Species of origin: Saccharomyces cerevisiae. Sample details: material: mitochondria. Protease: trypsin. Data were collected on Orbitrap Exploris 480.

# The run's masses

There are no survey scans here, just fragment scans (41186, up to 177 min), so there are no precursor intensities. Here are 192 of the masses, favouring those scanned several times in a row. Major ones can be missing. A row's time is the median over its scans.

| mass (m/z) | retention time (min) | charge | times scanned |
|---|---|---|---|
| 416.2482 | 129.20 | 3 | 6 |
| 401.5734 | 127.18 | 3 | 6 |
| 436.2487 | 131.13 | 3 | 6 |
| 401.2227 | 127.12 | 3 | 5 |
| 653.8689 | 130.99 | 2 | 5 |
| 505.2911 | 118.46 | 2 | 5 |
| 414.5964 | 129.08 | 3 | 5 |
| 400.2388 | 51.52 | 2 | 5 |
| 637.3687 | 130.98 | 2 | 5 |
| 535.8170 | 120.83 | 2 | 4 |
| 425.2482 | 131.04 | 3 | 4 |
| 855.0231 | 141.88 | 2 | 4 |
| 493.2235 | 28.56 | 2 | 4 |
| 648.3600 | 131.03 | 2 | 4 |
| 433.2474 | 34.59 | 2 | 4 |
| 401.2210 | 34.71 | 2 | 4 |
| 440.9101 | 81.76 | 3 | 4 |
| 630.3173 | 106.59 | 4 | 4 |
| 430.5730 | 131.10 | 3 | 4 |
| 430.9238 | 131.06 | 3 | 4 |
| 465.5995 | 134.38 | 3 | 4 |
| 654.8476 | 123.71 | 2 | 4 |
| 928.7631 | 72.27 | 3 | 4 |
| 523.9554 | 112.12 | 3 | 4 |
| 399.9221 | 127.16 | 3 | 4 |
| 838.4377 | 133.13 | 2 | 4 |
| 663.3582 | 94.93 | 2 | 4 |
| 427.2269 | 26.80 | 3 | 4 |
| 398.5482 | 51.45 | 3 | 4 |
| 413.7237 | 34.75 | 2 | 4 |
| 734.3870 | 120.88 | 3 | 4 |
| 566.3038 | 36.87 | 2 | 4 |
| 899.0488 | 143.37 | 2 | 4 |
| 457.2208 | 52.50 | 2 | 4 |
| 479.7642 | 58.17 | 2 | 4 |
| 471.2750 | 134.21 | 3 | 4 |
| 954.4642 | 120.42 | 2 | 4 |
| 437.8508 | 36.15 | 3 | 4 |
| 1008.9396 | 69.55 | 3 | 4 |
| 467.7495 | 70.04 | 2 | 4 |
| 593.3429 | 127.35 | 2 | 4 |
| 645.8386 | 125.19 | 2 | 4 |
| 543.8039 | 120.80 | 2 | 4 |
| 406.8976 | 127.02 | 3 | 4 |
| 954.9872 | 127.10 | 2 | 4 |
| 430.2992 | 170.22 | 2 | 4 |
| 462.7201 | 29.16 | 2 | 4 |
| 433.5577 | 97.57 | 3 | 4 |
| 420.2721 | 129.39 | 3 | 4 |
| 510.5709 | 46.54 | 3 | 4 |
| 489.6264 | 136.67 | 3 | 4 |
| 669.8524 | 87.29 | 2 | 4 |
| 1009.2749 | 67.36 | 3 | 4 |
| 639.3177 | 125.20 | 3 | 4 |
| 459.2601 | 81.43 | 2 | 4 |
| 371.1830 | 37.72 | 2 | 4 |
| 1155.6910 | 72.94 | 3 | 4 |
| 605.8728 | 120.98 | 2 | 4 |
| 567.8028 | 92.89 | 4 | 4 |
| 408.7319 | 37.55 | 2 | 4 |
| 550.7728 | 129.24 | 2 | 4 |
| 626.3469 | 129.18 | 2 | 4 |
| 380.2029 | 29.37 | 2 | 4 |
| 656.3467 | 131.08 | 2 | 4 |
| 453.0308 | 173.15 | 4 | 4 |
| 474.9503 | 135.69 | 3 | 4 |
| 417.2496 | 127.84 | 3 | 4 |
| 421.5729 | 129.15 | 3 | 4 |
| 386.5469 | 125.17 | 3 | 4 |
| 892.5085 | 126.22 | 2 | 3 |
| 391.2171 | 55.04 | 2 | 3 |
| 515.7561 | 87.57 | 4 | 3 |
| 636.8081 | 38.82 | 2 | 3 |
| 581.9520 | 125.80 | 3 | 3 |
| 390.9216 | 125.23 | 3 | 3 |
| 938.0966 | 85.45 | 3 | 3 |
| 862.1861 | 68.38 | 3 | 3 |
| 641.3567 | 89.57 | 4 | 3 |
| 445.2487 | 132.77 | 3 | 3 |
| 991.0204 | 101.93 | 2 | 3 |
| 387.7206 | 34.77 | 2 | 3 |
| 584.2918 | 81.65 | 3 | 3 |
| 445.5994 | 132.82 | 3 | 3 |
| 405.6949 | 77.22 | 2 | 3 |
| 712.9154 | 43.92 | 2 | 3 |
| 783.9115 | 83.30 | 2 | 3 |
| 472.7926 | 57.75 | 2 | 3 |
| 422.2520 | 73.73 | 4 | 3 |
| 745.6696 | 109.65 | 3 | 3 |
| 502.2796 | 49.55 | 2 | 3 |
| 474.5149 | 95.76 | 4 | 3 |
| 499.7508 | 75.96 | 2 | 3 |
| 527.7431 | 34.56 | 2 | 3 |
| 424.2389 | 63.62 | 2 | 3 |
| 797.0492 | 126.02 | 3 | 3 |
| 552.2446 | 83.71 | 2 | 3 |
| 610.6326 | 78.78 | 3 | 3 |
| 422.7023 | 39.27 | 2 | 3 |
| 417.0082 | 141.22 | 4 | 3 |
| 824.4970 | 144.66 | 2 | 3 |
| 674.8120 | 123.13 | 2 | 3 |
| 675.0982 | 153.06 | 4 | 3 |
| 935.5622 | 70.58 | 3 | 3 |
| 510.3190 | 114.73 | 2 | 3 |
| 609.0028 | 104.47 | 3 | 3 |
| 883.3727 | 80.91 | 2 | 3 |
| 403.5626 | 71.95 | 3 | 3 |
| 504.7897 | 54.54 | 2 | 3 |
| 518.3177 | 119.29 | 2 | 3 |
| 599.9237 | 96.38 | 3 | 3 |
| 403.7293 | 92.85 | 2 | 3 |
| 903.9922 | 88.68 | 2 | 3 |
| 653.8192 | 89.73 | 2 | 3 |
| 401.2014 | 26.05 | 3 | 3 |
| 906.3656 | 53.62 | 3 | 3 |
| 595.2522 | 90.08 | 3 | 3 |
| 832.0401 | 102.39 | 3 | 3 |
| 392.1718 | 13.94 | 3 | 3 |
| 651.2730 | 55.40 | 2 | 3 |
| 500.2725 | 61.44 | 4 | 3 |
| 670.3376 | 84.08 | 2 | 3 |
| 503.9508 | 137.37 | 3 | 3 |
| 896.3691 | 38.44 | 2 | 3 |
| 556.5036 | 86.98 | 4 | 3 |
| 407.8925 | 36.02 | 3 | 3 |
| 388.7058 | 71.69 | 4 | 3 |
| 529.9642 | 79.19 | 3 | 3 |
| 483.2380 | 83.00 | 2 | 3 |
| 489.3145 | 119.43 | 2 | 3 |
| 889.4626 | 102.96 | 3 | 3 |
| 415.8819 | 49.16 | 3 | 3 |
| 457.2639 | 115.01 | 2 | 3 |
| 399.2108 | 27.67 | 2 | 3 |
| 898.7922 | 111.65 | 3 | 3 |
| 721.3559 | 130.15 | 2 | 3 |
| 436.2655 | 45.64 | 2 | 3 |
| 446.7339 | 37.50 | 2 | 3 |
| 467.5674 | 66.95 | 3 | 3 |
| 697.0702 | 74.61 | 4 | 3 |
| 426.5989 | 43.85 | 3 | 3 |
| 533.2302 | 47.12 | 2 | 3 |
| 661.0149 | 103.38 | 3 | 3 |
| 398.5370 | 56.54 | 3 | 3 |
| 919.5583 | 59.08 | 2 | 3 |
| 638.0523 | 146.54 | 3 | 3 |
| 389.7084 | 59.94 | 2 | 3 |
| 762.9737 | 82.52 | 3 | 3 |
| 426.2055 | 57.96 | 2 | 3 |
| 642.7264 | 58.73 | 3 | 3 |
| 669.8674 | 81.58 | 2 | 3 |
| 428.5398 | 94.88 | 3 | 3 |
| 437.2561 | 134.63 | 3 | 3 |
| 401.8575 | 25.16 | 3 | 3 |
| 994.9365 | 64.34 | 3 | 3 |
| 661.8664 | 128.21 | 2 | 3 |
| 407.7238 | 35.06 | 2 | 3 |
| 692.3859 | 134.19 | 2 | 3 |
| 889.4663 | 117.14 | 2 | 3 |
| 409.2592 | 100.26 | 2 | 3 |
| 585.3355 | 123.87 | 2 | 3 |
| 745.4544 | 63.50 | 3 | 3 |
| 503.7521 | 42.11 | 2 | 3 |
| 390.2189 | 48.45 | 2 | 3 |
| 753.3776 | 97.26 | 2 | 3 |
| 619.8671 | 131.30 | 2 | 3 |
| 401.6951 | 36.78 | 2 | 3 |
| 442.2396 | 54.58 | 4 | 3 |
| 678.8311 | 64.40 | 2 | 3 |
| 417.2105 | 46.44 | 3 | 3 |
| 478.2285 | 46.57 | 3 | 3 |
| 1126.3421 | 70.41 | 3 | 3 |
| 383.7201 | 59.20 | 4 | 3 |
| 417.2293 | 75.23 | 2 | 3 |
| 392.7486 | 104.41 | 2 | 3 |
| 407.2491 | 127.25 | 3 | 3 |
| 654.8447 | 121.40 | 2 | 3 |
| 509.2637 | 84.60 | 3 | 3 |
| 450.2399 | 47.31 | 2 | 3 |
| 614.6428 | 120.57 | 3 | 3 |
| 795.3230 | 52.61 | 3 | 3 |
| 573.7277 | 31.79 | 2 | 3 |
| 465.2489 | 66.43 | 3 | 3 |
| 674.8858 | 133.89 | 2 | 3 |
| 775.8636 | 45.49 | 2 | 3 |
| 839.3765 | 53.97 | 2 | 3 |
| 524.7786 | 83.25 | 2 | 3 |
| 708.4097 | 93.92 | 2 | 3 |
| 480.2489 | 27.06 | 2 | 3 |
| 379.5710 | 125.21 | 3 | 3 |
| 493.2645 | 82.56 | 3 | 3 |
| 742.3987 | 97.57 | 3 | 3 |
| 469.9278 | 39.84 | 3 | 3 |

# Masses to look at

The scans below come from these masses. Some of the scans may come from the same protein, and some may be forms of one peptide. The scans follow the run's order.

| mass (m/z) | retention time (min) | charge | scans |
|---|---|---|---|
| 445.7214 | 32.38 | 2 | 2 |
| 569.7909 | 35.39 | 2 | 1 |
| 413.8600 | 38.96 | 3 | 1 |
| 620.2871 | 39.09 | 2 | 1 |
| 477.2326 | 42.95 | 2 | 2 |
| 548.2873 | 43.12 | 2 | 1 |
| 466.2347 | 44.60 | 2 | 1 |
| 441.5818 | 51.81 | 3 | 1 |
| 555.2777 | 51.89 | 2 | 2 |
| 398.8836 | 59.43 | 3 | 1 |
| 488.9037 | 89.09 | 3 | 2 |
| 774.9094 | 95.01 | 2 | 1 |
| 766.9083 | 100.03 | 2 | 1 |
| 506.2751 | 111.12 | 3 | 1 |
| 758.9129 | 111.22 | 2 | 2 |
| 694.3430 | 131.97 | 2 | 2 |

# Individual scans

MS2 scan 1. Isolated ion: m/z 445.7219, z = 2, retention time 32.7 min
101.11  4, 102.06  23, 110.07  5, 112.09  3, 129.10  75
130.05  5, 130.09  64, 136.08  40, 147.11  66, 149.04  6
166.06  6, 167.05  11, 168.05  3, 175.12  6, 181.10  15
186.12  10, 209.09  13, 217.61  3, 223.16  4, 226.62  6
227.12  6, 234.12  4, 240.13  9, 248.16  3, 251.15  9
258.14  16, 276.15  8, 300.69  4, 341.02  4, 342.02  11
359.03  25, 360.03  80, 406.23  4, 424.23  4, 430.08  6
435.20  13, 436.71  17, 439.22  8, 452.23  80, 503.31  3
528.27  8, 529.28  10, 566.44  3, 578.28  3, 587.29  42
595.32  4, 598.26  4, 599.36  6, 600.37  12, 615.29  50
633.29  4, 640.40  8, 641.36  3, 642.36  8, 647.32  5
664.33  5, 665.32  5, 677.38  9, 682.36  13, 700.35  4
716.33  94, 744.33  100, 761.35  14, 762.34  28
Peptide: (-18.01)-EPSRYEK (leaning)
Protein: Mitochondrial inner membrane m-AAA protease component YTA12 (YTA12, P40341), if the peptide is right
Fragment assignments:
  147.11 y1
  276.15 y2
  439.22 y3
  595.32 y4
  682.36 y5
  209.09 b2
  452.23 b4
  226.62 b4(2+)
  615.29 b5
  744.33 b6
  129.10 y1-H2O
  130.09 y1-NH3
  258.14 y2-H2O
  664.33 y5-H2O
  665.32 y5-NH3
  435.20 b4-NH3
  217.61 b4-H2O(2+)
  598.26 b5-NH3
  181.10 a2
  424.23 a4
  587.29 a5
  716.33 a6
  436.71 prec-H2O(2+)
  101.11 Imm-K
  102.06 Imm-E
  112.09 Imm-R-NH3
  136.08 Imm-Y

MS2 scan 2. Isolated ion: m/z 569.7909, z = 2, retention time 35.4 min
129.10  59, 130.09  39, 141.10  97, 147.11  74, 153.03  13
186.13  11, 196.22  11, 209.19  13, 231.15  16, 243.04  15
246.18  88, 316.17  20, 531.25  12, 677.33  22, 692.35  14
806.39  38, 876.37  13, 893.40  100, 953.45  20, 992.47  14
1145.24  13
Peptide: K(+57.02)FNTETDVK (tentative); or (+57.02)-KFNTETDVK (doubtful)
Protein: Mitochondrial inner membrane m-AAA protease component YTA12 (YTA12, P40341)
Fragment assignments for the leading candidate:
  147.11 y1
  246.18 y2
  692.35 y6
  806.39 y7
  953.45 y8
  677.33 b5
  893.40 b7
  992.47 b8
  129.10 y1-H2O
  130.09 y1-NH3
  316.17 b2-NH3
  531.25 b4-NH3
  876.37 b7-NH3

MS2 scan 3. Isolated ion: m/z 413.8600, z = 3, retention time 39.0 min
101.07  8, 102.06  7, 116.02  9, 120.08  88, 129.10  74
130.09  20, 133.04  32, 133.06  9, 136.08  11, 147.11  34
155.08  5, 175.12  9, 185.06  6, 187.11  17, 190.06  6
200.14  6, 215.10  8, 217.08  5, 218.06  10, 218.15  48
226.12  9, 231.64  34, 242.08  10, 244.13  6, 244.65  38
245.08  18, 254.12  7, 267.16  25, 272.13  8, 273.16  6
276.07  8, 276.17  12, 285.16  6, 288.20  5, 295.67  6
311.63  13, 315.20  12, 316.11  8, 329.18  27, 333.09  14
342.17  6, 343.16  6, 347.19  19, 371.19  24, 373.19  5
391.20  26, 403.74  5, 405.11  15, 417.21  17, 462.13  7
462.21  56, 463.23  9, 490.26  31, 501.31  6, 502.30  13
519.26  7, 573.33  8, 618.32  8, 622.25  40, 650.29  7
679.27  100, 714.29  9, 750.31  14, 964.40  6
Peptide: FKDVAGC(+57.02)DEAK (confident)
Protein: Mitochondrial inner membrane m-AAA protease component YTA12 (YTA12, P40341)
Fragment assignments:
  147.11 y1
  218.15 y2
  347.19 y3
  462.21 y4
  622.25 y5
  311.63 y5(2+)
  679.27 y6
  750.31 y7
  964.40 y9
  276.17 b2
  391.20 b3
  490.26 b4
  618.32 b6
  129.10 y1-H2O
  130.09 y1-NH3
  200.14 y2-H2O
  329.18 y3-H2O
  373.19 b3-H2O
  187.11 DV-CO internal
  190.06 GC(+57.02)-CO internal
  215.10 DV internal
  217.08 DE-CO internal
  218.06 GC(+57.02) internal
  244.13 KD internal
  245.08 DE internal
  276.07 C(+57.02)D internal
  316.11 DEA internal
  333.09 GC(+57.02)D internal
  343.16 DVAG internal
  405.11 C(+57.02)DE internal
  462.13 GC(+57.02)DE internal
  102.06 Imm-E
  120.08 Imm-F
  133.04 Imm-C(cam)

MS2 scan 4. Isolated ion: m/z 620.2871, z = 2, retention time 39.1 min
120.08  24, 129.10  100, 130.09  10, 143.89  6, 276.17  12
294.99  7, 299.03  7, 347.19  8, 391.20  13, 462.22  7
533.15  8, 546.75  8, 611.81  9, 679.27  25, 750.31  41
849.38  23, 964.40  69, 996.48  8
The same neutral mass as scan 3, in a different charge state and at about the same time. The peaks in common include that scan's b2, b3, y3, y4, y6, y7 and y9.
Peptide: FKDVAGC(+57.02)DEAK (confident)
Protein: Mitochondrial inner membrane m-AAA protease component YTA12 (YTA12, P40341)
Fragment assignments:
  347.19 y3
  462.22 y4
  679.27 y6
  750.31 y7
  849.38 y8
  964.40 y9
  546.75 y10(2+)
  276.17 b2
  391.20 b3
  129.10 y1-H2O
  130.09 y1-NH3
  120.08 Imm-F

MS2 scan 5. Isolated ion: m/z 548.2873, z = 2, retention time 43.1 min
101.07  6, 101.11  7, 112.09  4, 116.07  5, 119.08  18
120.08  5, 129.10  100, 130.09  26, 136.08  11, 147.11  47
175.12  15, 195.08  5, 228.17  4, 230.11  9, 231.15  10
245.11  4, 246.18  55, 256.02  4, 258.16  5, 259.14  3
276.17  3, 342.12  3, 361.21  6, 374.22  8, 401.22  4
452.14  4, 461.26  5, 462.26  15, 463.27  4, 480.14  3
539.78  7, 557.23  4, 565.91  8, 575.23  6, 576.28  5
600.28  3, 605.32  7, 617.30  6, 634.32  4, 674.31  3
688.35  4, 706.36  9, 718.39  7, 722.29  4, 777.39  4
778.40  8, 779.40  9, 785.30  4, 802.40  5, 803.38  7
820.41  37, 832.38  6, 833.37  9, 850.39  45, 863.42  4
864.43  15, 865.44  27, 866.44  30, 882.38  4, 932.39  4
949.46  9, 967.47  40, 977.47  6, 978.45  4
Peptide: KFNTE(+14.02)TDVK (fairly confident)
Protein: Mitochondrial inner membrane m-AAA protease component YTA12 (YTA12, P40341)
Fragment assignments:
  147.11 y1
  246.18 y2
  361.21 y3
  462.26 y4
  605.32 y5
  706.36 y6
  820.41 y7
  967.47 y8
  276.17 b2
  634.32 b5
  850.39 b7
  949.46 b8
  129.10 y1-H2O
  130.09 y1-NH3
  228.17 y2-H2O
  688.35 y6-H2O
  802.40 y7-H2O
  803.38 y7-NH3
  258.16 b2-H2O
  259.14 b2-NH3
  832.38 b7-H2O
  833.37 b7-NH3
  101.11 a1
  539.78 prec-NH3(2+)
  245.11 TE(+14.02) internal
  120.08 Imm-F

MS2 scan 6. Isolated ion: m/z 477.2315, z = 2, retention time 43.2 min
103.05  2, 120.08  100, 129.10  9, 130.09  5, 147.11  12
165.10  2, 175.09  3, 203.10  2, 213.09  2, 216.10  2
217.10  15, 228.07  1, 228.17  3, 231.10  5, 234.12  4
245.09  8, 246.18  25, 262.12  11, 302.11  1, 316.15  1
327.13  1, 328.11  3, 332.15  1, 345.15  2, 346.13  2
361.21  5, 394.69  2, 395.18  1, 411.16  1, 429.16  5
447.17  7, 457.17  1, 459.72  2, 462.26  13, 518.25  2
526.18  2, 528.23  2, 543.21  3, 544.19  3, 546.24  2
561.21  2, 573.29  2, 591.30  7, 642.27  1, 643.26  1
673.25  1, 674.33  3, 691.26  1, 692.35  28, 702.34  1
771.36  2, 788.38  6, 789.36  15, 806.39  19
Against scan 5, this peptide measures about 142.11 Da lighter. Shared peaks include that scan's y1, y2, y3 and y4.
Peptide: FNTETDVK (confident)
Protein: Mitochondrial inner membrane m-AAA protease component YTA12 (YTA12, P40341)
Fragment assignments:
  147.11 y1
  246.18 y2
  361.21 y3
  462.26 y4
  591.30 y5
  692.35 y6
  806.39 y7
  262.12 b2
  129.10 y1-H2O
  130.09 y1-NH3
  228.17 y2-H2O
  573.29 y5-H2O
  674.33 y6-H2O
  788.38 y7-H2O
  789.36 y7-NH3
  394.69 y7-H2O(2+)
  395.18 y7-NH3(2+)
  245.09 b2-NH3
  345.15 b3-H2O
  691.26 b6-NH3
  234.12 a2
  203.10 TE-CO internal
  213.09 TE-H2O internal
  216.10 NT internal
  231.10 TE internal
  316.15 TDV internal
  332.15 TET internal
  447.17 TETD internal
  120.08 Imm-F

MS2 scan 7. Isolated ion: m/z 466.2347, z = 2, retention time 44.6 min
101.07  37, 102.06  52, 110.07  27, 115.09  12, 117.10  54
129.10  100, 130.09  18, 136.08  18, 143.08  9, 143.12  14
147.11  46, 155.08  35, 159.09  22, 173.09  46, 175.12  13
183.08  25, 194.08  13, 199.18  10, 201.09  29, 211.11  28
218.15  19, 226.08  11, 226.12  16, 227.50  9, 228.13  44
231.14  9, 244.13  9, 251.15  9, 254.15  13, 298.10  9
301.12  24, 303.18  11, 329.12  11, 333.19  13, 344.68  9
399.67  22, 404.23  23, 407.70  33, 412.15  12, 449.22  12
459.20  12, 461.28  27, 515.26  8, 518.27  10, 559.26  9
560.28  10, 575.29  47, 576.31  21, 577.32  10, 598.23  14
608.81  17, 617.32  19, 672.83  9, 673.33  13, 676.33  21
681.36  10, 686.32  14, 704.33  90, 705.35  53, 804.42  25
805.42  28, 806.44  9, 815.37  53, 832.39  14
Peptide: VQEGNWAK (confident)
Protein: Mitochondrial inner membrane m-AAA protease component YTA12 (YTA12, P40341)
Fragment assignments:
  147.11 y1
  218.15 y2
  404.23 y3
  518.27 y4
  575.29 y5
  704.33 y6
  832.39 y7
  228.13 b2
  129.10 y1-H2O
  130.09 y1-NH3
  686.32 y6-H2O
  815.37 y7-NH3
  407.70 y7-H2O(2+)
  211.11 b2-NH3
  301.12 EGN internal
  101.07 Imm-Q
  102.06 Imm-E
  159.09 Imm-W

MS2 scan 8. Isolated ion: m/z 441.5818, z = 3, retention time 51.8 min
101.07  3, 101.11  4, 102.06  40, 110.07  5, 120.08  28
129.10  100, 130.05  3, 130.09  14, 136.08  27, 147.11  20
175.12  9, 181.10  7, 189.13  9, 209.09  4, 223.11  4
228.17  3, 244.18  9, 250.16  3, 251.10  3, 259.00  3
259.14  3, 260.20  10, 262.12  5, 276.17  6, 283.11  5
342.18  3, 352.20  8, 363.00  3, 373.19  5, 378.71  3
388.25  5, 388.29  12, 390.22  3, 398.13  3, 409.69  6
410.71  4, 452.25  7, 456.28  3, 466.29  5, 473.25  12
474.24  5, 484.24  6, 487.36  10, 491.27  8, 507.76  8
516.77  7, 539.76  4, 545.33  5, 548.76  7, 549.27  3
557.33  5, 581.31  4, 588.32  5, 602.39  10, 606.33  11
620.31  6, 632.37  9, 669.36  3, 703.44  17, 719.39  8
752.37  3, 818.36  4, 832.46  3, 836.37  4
Peptide: KFNTETDVKIK (confident)
Protein: Mitochondrial inner membrane m-AAA protease component YTA12 (YTA12, P40341)
Fragment assignments:
  147.11 y1
  260.20 y2
  388.29 y3
  487.36 y4
  244.18 y4(2+)
  602.39 y5
  703.44 y6
  276.17 b2
  390.22 b3
  491.27 b4
  620.31 b5
  836.37 b7
  129.10 y1-H2O
  130.09 y1-NH3
  259.14 b2-NH3
  373.19 b3-NH3
  473.25 b4-H2O
  474.24 b4-NH3
  818.36 b7-H2O
  409.69 b7-H2O(2+)
  101.11 a1
  456.28 DVKI internal
  102.06 Imm-E
  120.08 Imm-F

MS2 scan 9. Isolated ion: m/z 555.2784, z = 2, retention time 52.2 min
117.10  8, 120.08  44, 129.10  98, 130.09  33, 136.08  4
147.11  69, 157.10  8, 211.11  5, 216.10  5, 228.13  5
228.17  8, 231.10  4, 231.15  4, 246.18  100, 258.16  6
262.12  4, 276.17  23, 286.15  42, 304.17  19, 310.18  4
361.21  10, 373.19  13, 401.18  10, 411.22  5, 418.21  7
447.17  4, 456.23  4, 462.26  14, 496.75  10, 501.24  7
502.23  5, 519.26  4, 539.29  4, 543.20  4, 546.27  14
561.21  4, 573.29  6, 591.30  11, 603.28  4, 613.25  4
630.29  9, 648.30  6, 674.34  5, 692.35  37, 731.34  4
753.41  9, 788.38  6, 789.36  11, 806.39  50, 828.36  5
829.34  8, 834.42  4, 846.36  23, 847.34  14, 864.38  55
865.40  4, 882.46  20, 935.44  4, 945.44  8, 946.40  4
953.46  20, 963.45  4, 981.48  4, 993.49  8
Relative to scan 5, this peptide measures about 13.98 Da heavier. Shared peaks include that scan's y1, y2, y3 and y4. Shifted by that mass: scan 5's b5 to 648.30, b7 to 864.38, b8 to 963.45.
Peptide: (+27.99)-KFNTETDVK (fairly confident)
Protein: Mitochondrial inner membrane m-AAA protease component YTA12 (YTA12, P40341)
Fragment assignments:
  147.11 y1
  246.18 y2
  361.21 y3
  462.26 y4
  591.30 y5
  692.35 y6
  806.39 y7
  953.46 y8
  157.10 b1
  304.17 b2
  418.21 b3
  519.26 b4
  648.30 b5
  864.38 b7
  963.45 b8
  130.09 y1-NH3
  228.17 y2-H2O
  573.29 y5-H2O
  674.34 y6-H2O
  788.38 y7-H2O
  789.36 y7-NH3
  935.44 y8-H2O
  286.15 b2-H2O
  401.18 b3-NH3
  501.24 b4-H2O
  502.23 b4-NH3
  630.29 b5-H2O
  731.34 b6-H2O
  846.36 b7-H2O
  847.34 b7-NH3
  945.44 b8-H2O
  129.10 a1
  276.17 a2
  546.27 prec-H2O(2+)
  216.10 NT internal
  231.10 TE internal
  262.12 FN internal
  447.17 TETD internal
  120.08 Imm-F

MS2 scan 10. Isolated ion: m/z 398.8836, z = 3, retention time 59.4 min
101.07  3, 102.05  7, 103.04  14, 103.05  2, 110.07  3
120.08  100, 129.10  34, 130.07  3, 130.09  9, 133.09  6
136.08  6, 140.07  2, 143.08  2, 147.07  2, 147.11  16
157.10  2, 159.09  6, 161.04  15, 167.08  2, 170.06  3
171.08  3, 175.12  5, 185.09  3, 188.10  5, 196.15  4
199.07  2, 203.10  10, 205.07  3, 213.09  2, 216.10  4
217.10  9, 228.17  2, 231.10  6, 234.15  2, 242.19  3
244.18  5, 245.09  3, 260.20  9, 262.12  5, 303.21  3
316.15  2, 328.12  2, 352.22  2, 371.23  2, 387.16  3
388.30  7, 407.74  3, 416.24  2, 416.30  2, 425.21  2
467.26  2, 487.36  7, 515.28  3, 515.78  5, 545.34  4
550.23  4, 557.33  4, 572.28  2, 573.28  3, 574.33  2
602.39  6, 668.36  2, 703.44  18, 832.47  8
Against scan 8, the neutral mass is about 128.09 Da lighter. The peaks in common include that scan's y1, y2, y3, y4, y4(2+), y5 and y6. Moved by the same mass: scan 8's b3 to 262.12 (b2 here).
Peptide: FNTETDVKIK (confident)
Protein: Mitochondrial inner membrane m-AAA protease component YTA12 (YTA12, P40341)
Fragment assignments:
  147.11 y1
  260.20 y2
  388.30 y3
  487.36 y4
  244.18 y4(2+)
  602.39 y5
  703.44 y6
  352.22 y6(2+)
  832.47 y7
  467.26 y8(2+)
  262.12 b2
  129.10 y1-H2O
  130.09 y1-NH3
  242.19 y2-H2O
  407.74 y7-H2O(2+)
  515.28 y9-H2O(2+)
  515.78 y9-NH3(2+)
  245.09 b2-NH3
  188.10 NT-CO internal
  203.10 TE-CO internal
  213.09 TE-H2O internal
  216.10 NT internal
  228.17 VK internal
  231.10 TE internal
  316.15 TDV internal
  102.05 Imm-E
  120.08 Imm-F

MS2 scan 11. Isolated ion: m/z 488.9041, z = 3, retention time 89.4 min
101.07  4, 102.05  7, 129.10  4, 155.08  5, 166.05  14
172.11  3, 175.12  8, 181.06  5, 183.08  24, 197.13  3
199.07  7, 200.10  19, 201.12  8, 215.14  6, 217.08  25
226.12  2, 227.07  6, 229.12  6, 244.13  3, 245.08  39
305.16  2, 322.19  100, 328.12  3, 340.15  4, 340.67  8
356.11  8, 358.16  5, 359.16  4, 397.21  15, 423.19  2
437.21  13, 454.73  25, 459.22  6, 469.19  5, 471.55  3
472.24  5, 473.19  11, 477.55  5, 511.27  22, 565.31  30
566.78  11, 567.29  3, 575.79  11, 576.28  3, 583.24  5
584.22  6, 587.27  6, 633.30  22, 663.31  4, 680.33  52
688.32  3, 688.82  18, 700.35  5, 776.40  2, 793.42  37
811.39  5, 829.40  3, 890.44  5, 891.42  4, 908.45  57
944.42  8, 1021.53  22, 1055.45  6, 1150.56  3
Peptide: AQDELDIDKDFR (confident)
Protein: Mitochondrial inner membrane m-AAA protease component YTA12 (YTA12, P40341)
Fragment assignments:
  175.12 y1
  322.19 y2
  437.21 y3
  565.31 y4
  680.33 y5
  340.67 y5(2+)
  793.42 y6
  397.21 y6(2+)
  908.45 y7
  454.73 y7(2+)
  1021.53 y8
  511.27 y8(2+)
  1150.56 y9
  575.79 y9(2+)
  633.30 y10(2+)
  200.10 b2
  305.16 y2-NH3
  663.31 y5-NH3
  776.40 y6-NH3
  890.44 y7-H2O
  891.42 y7-NH3
  566.78 y9-H2O(2+)
  688.32 y11-H2O(2+)
  688.82 y11-NH3(2+)
  183.08 b2-NH3
  172.11 a2
  201.12 LD-CO internal
  217.08 DE-CO internal
  227.07 DE-H2O internal
  229.12 LD internal
  244.13 DK internal
  245.08 DE internal
  340.15 DEL-H2O internal
  358.16 DEL internal
  359.16 DKD internal
  472.24 DIDK internal
  473.19 DELD internal
  101.07 Imm-Q
  102.05 Imm-E

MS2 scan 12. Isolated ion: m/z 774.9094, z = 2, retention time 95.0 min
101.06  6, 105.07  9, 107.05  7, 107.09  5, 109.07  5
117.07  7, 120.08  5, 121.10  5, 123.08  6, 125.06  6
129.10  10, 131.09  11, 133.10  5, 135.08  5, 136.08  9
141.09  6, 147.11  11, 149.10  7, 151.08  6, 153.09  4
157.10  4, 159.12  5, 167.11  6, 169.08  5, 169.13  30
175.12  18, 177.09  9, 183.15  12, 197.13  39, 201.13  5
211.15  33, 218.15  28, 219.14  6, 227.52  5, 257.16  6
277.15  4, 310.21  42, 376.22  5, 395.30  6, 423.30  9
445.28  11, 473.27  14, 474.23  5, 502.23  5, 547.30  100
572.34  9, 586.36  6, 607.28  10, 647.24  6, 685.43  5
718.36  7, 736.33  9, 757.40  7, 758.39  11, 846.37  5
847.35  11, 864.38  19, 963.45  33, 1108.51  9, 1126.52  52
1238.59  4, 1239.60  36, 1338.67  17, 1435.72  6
Peptide: IPVLYVQEGNW(+31.99)AK (fairly confident)
Protein: Mitochondrial inner membrane m-AAA protease component YTA12 (YTA12, P40341)
Fragment assignments:
  147.11 y1
  218.15 y2
  607.28 y5
  736.33 y6
  864.38 y7
  963.45 y8
  1126.52 y9
  1239.60 y10
  1338.67 y11
  1435.72 y12
  718.36 y12(2+)
  211.15 b2
  310.21 b3
  423.30 b4
  586.36 b5
  685.43 b6
  129.10 y1-H2O
  846.37 y7-H2O
  847.35 y7-NH3
  1108.51 y9-H2O
  183.15 a2
  395.30 a4
  169.13 PV-CO internal
  197.13 PV internal
  277.15 LY internal
  376.22 VLY internal
  473.27 PVLY internal
  572.34 PVLYV internal
  136.08 Imm-Y

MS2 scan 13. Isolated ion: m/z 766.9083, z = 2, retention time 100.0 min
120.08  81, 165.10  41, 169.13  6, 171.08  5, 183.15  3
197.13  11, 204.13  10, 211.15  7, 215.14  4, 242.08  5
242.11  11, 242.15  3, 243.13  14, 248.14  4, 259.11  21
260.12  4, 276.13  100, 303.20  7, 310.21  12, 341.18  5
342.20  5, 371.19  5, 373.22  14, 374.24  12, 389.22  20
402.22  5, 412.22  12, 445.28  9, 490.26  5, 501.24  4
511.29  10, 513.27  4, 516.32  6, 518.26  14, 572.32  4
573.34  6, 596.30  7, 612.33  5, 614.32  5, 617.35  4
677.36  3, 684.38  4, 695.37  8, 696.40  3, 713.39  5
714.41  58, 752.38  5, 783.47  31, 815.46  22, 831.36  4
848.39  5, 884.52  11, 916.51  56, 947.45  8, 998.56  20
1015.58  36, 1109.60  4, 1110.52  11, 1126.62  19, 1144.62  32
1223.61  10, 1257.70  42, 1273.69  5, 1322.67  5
Peptide: not identified

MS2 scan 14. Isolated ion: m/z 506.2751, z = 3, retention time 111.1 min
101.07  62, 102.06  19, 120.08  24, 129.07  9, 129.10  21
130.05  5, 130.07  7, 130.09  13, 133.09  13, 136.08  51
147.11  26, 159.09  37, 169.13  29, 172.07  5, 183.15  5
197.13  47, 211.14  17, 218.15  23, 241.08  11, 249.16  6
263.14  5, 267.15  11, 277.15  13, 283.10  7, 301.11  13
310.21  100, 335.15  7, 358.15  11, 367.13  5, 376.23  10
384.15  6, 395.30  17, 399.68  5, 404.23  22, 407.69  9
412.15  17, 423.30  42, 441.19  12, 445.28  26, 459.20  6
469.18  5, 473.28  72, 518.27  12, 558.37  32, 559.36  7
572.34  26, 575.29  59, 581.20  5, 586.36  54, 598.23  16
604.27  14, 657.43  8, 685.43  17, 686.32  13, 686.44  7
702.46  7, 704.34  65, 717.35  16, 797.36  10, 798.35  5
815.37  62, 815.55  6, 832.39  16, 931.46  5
Compared with scan 12, this peptide measures about 32.00 Da lighter. The peaks in common include scan 12's b2, b3, b4, b5, b6, y1 and y2. Shifted by that mass: scan 12's y5 to 575.29, y6 to 704.34, y7 to 832.39, y8 to 931.46.
Peptide: IPVLYVQEGNWAK (confident)
Protein: Mitochondrial inner membrane m-AAA protease component YTA12 (YTA12, P40341)
Fragment assignments:
  147.11 y1
  218.15 y2
  404.23 y3
  518.27 y4
  575.29 y5
  704.34 y6
  832.39 y7
  931.46 y8
  211.14 b2
  310.21 b3
  423.30 b4
  586.36 b5
  685.43 b6
  129.10 y1-H2O
  130.09 y1-NH3
  815.37 y7-NH3
  407.69 y7-H2O(2+)
  183.15 a2
  395.30 a4
  558.37 a5
  657.43 a6
  169.13 PV-CO internal
  172.07 GN internal
  197.13 PV internal
  249.16 LY-CO internal
  263.14 YV internal
  277.15 LY internal
  283.10 EGN-H2O internal
  301.11 EGN internal
  358.15 GNW internal
  376.23 VLY internal
  473.28 PVLY internal
  572.34 PVLYV internal
  101.07 Imm-Q
  102.06 Imm-E
  136.08 Imm-Y
  159.09 Imm-W

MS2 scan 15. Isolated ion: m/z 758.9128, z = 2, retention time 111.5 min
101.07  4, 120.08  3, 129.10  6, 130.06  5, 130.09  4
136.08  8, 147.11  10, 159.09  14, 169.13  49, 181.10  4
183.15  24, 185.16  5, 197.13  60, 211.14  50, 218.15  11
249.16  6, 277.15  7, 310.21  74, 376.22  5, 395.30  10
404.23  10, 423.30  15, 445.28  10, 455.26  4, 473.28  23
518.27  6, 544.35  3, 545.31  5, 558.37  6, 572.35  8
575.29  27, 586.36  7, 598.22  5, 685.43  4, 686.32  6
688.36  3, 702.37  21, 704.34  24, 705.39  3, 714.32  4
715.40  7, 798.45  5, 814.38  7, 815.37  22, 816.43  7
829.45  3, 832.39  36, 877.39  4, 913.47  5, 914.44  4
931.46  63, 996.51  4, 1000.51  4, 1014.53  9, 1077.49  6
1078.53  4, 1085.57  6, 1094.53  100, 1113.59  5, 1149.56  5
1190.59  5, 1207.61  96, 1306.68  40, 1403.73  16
Same neutral mass as scan 14, at another charge and at about the same time. Shared peaks include scan 14's y1, y2, y3, y4, y5, y6, y7 and y8.
Peptide: IPVLYVQEGNWAK (confident)
Protein: Mitochondrial inner membrane m-AAA protease component YTA12 (YTA12, P40341)
Fragment assignments:
  147.11 y1
  218.15 y2
  404.23 y3
  518.27 y4
  575.29 y5
  704.34 y6
  832.39 y7
  931.46 y8
  1094.53 y9
  1207.61 y10
  1306.68 y11
  1403.73 y12
  702.37 y12(2+)
  211.14 b2
  310.21 b3
  423.30 b4
  586.36 b5
  685.43 b6
  1113.59 b10
  129.10 y1-H2O
  130.09 y1-NH3
  686.32 y6-H2O
  814.38 y7-H2O
  815.37 y7-NH3
  914.44 y8-NH3
  1077.49 y9-NH3
  1190.59 y10-NH3
  183.15 a2
  395.30 a4
  558.37 a5
  169.13 PV-CO internal
  197.13 PV internal
  249.16 LY-CO internal
  277.15 LY internal
  376.22 VLY internal
  473.28 PVLY internal
  572.35 PVLYV internal
  101.07 Imm-Q
  136.08 Imm-Y
  159.09 Imm-W

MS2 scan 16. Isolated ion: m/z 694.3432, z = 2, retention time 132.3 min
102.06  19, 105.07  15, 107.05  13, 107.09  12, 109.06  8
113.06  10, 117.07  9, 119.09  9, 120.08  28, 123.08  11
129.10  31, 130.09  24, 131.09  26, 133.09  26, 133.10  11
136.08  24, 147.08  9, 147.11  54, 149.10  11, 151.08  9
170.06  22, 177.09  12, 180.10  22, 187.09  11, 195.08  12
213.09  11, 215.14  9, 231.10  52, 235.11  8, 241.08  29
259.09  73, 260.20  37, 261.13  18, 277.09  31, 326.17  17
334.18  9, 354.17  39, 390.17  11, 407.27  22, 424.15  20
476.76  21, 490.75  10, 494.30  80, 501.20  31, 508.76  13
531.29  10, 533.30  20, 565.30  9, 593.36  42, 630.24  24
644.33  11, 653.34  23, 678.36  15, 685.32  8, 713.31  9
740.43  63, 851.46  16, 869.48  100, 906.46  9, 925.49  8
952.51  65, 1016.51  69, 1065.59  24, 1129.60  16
Peptide: EEIM(+15.99)EFVSFLK (confident)
Protein: Mitochondrial inner membrane m-AAA protease component YTA12 (YTA12, P40341)
Fragment assignments:
  147.11 y1
  260.20 y2
  407.27 y3
  494.30 y4
  593.36 y5
  740.43 y6
  869.48 y7
  1016.51 y8
  508.76 y8(2+)
  1129.60 y9
  565.30 y9(2+)
  259.09 b2
  129.10 y1-H2O
  130.09 y1-NH3
  851.46 y7-H2O
  952.51 y8-CH4SO
  476.76 y8-CH4SO(2+)
  1065.59 y9-CH4SO
  533.30 y9-CH4SO(2+)
  241.08 b2-H2O
  354.17 b3-H2O
  501.20 b4-H2O
  630.24 b5-H2O
  102.06 a1
  231.10 a2
  235.11 SF internal
  261.13 IM(+15.99) internal
  277.09 M(+15.99)E internal
  334.18 FVS internal
  390.17 EIM(+15.99) internal
  424.15 M(+15.99)EF internal
  120.08 Imm-F

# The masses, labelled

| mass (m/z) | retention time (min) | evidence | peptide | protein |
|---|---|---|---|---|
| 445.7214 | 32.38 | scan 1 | (-18.01)-EPSRYEK (uncertain) | YTA12, if the peptide is right |
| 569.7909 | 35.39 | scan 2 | K(+57.02)FNTETDVK (site uncertain) | YTA12 |
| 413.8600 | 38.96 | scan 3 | FKDVAGC(+57.02)DEAK | YTA12 |
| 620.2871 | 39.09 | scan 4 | FKDVAGC(+57.02)DEAK | YTA12 |
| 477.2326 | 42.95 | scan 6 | FNTETDVK | YTA12 |
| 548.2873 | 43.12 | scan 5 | KFNTE(+14.02)TDVK | YTA12 |
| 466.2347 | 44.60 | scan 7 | VQEGNWAK | YTA12 |
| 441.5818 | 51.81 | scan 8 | KFNTETDVKIK | YTA12 |
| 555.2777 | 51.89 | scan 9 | (+27.99)-KFNTETDVK | YTA12 |
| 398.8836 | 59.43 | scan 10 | FNTETDVKIK | YTA12 |
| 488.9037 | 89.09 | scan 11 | AQDELDIDKDFR | YTA12 |
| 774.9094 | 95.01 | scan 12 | IPVLYVQEGNW(+31.99)AK | YTA12 |
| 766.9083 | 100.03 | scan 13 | no label | - |
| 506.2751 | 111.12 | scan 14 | IPVLYVQEGNWAK | YTA12 |
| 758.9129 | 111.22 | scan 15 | IPVLYVQEGNWAK | YTA12 |
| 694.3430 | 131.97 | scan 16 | EEIM(+15.99)EFVSFLK | YTA12 |

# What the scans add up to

- Scans 2, 3, 4, 5, 6, 7, 8, 9, 10, 11, 12, 14, 15 and 16: 9 peptides of Mitochondrial inner membrane m-AAA protease component YTA12 (YTA12, P40341). These scans cover residues 269-293 and 336-368 of its 825 residues. Scan 1 may belong here too.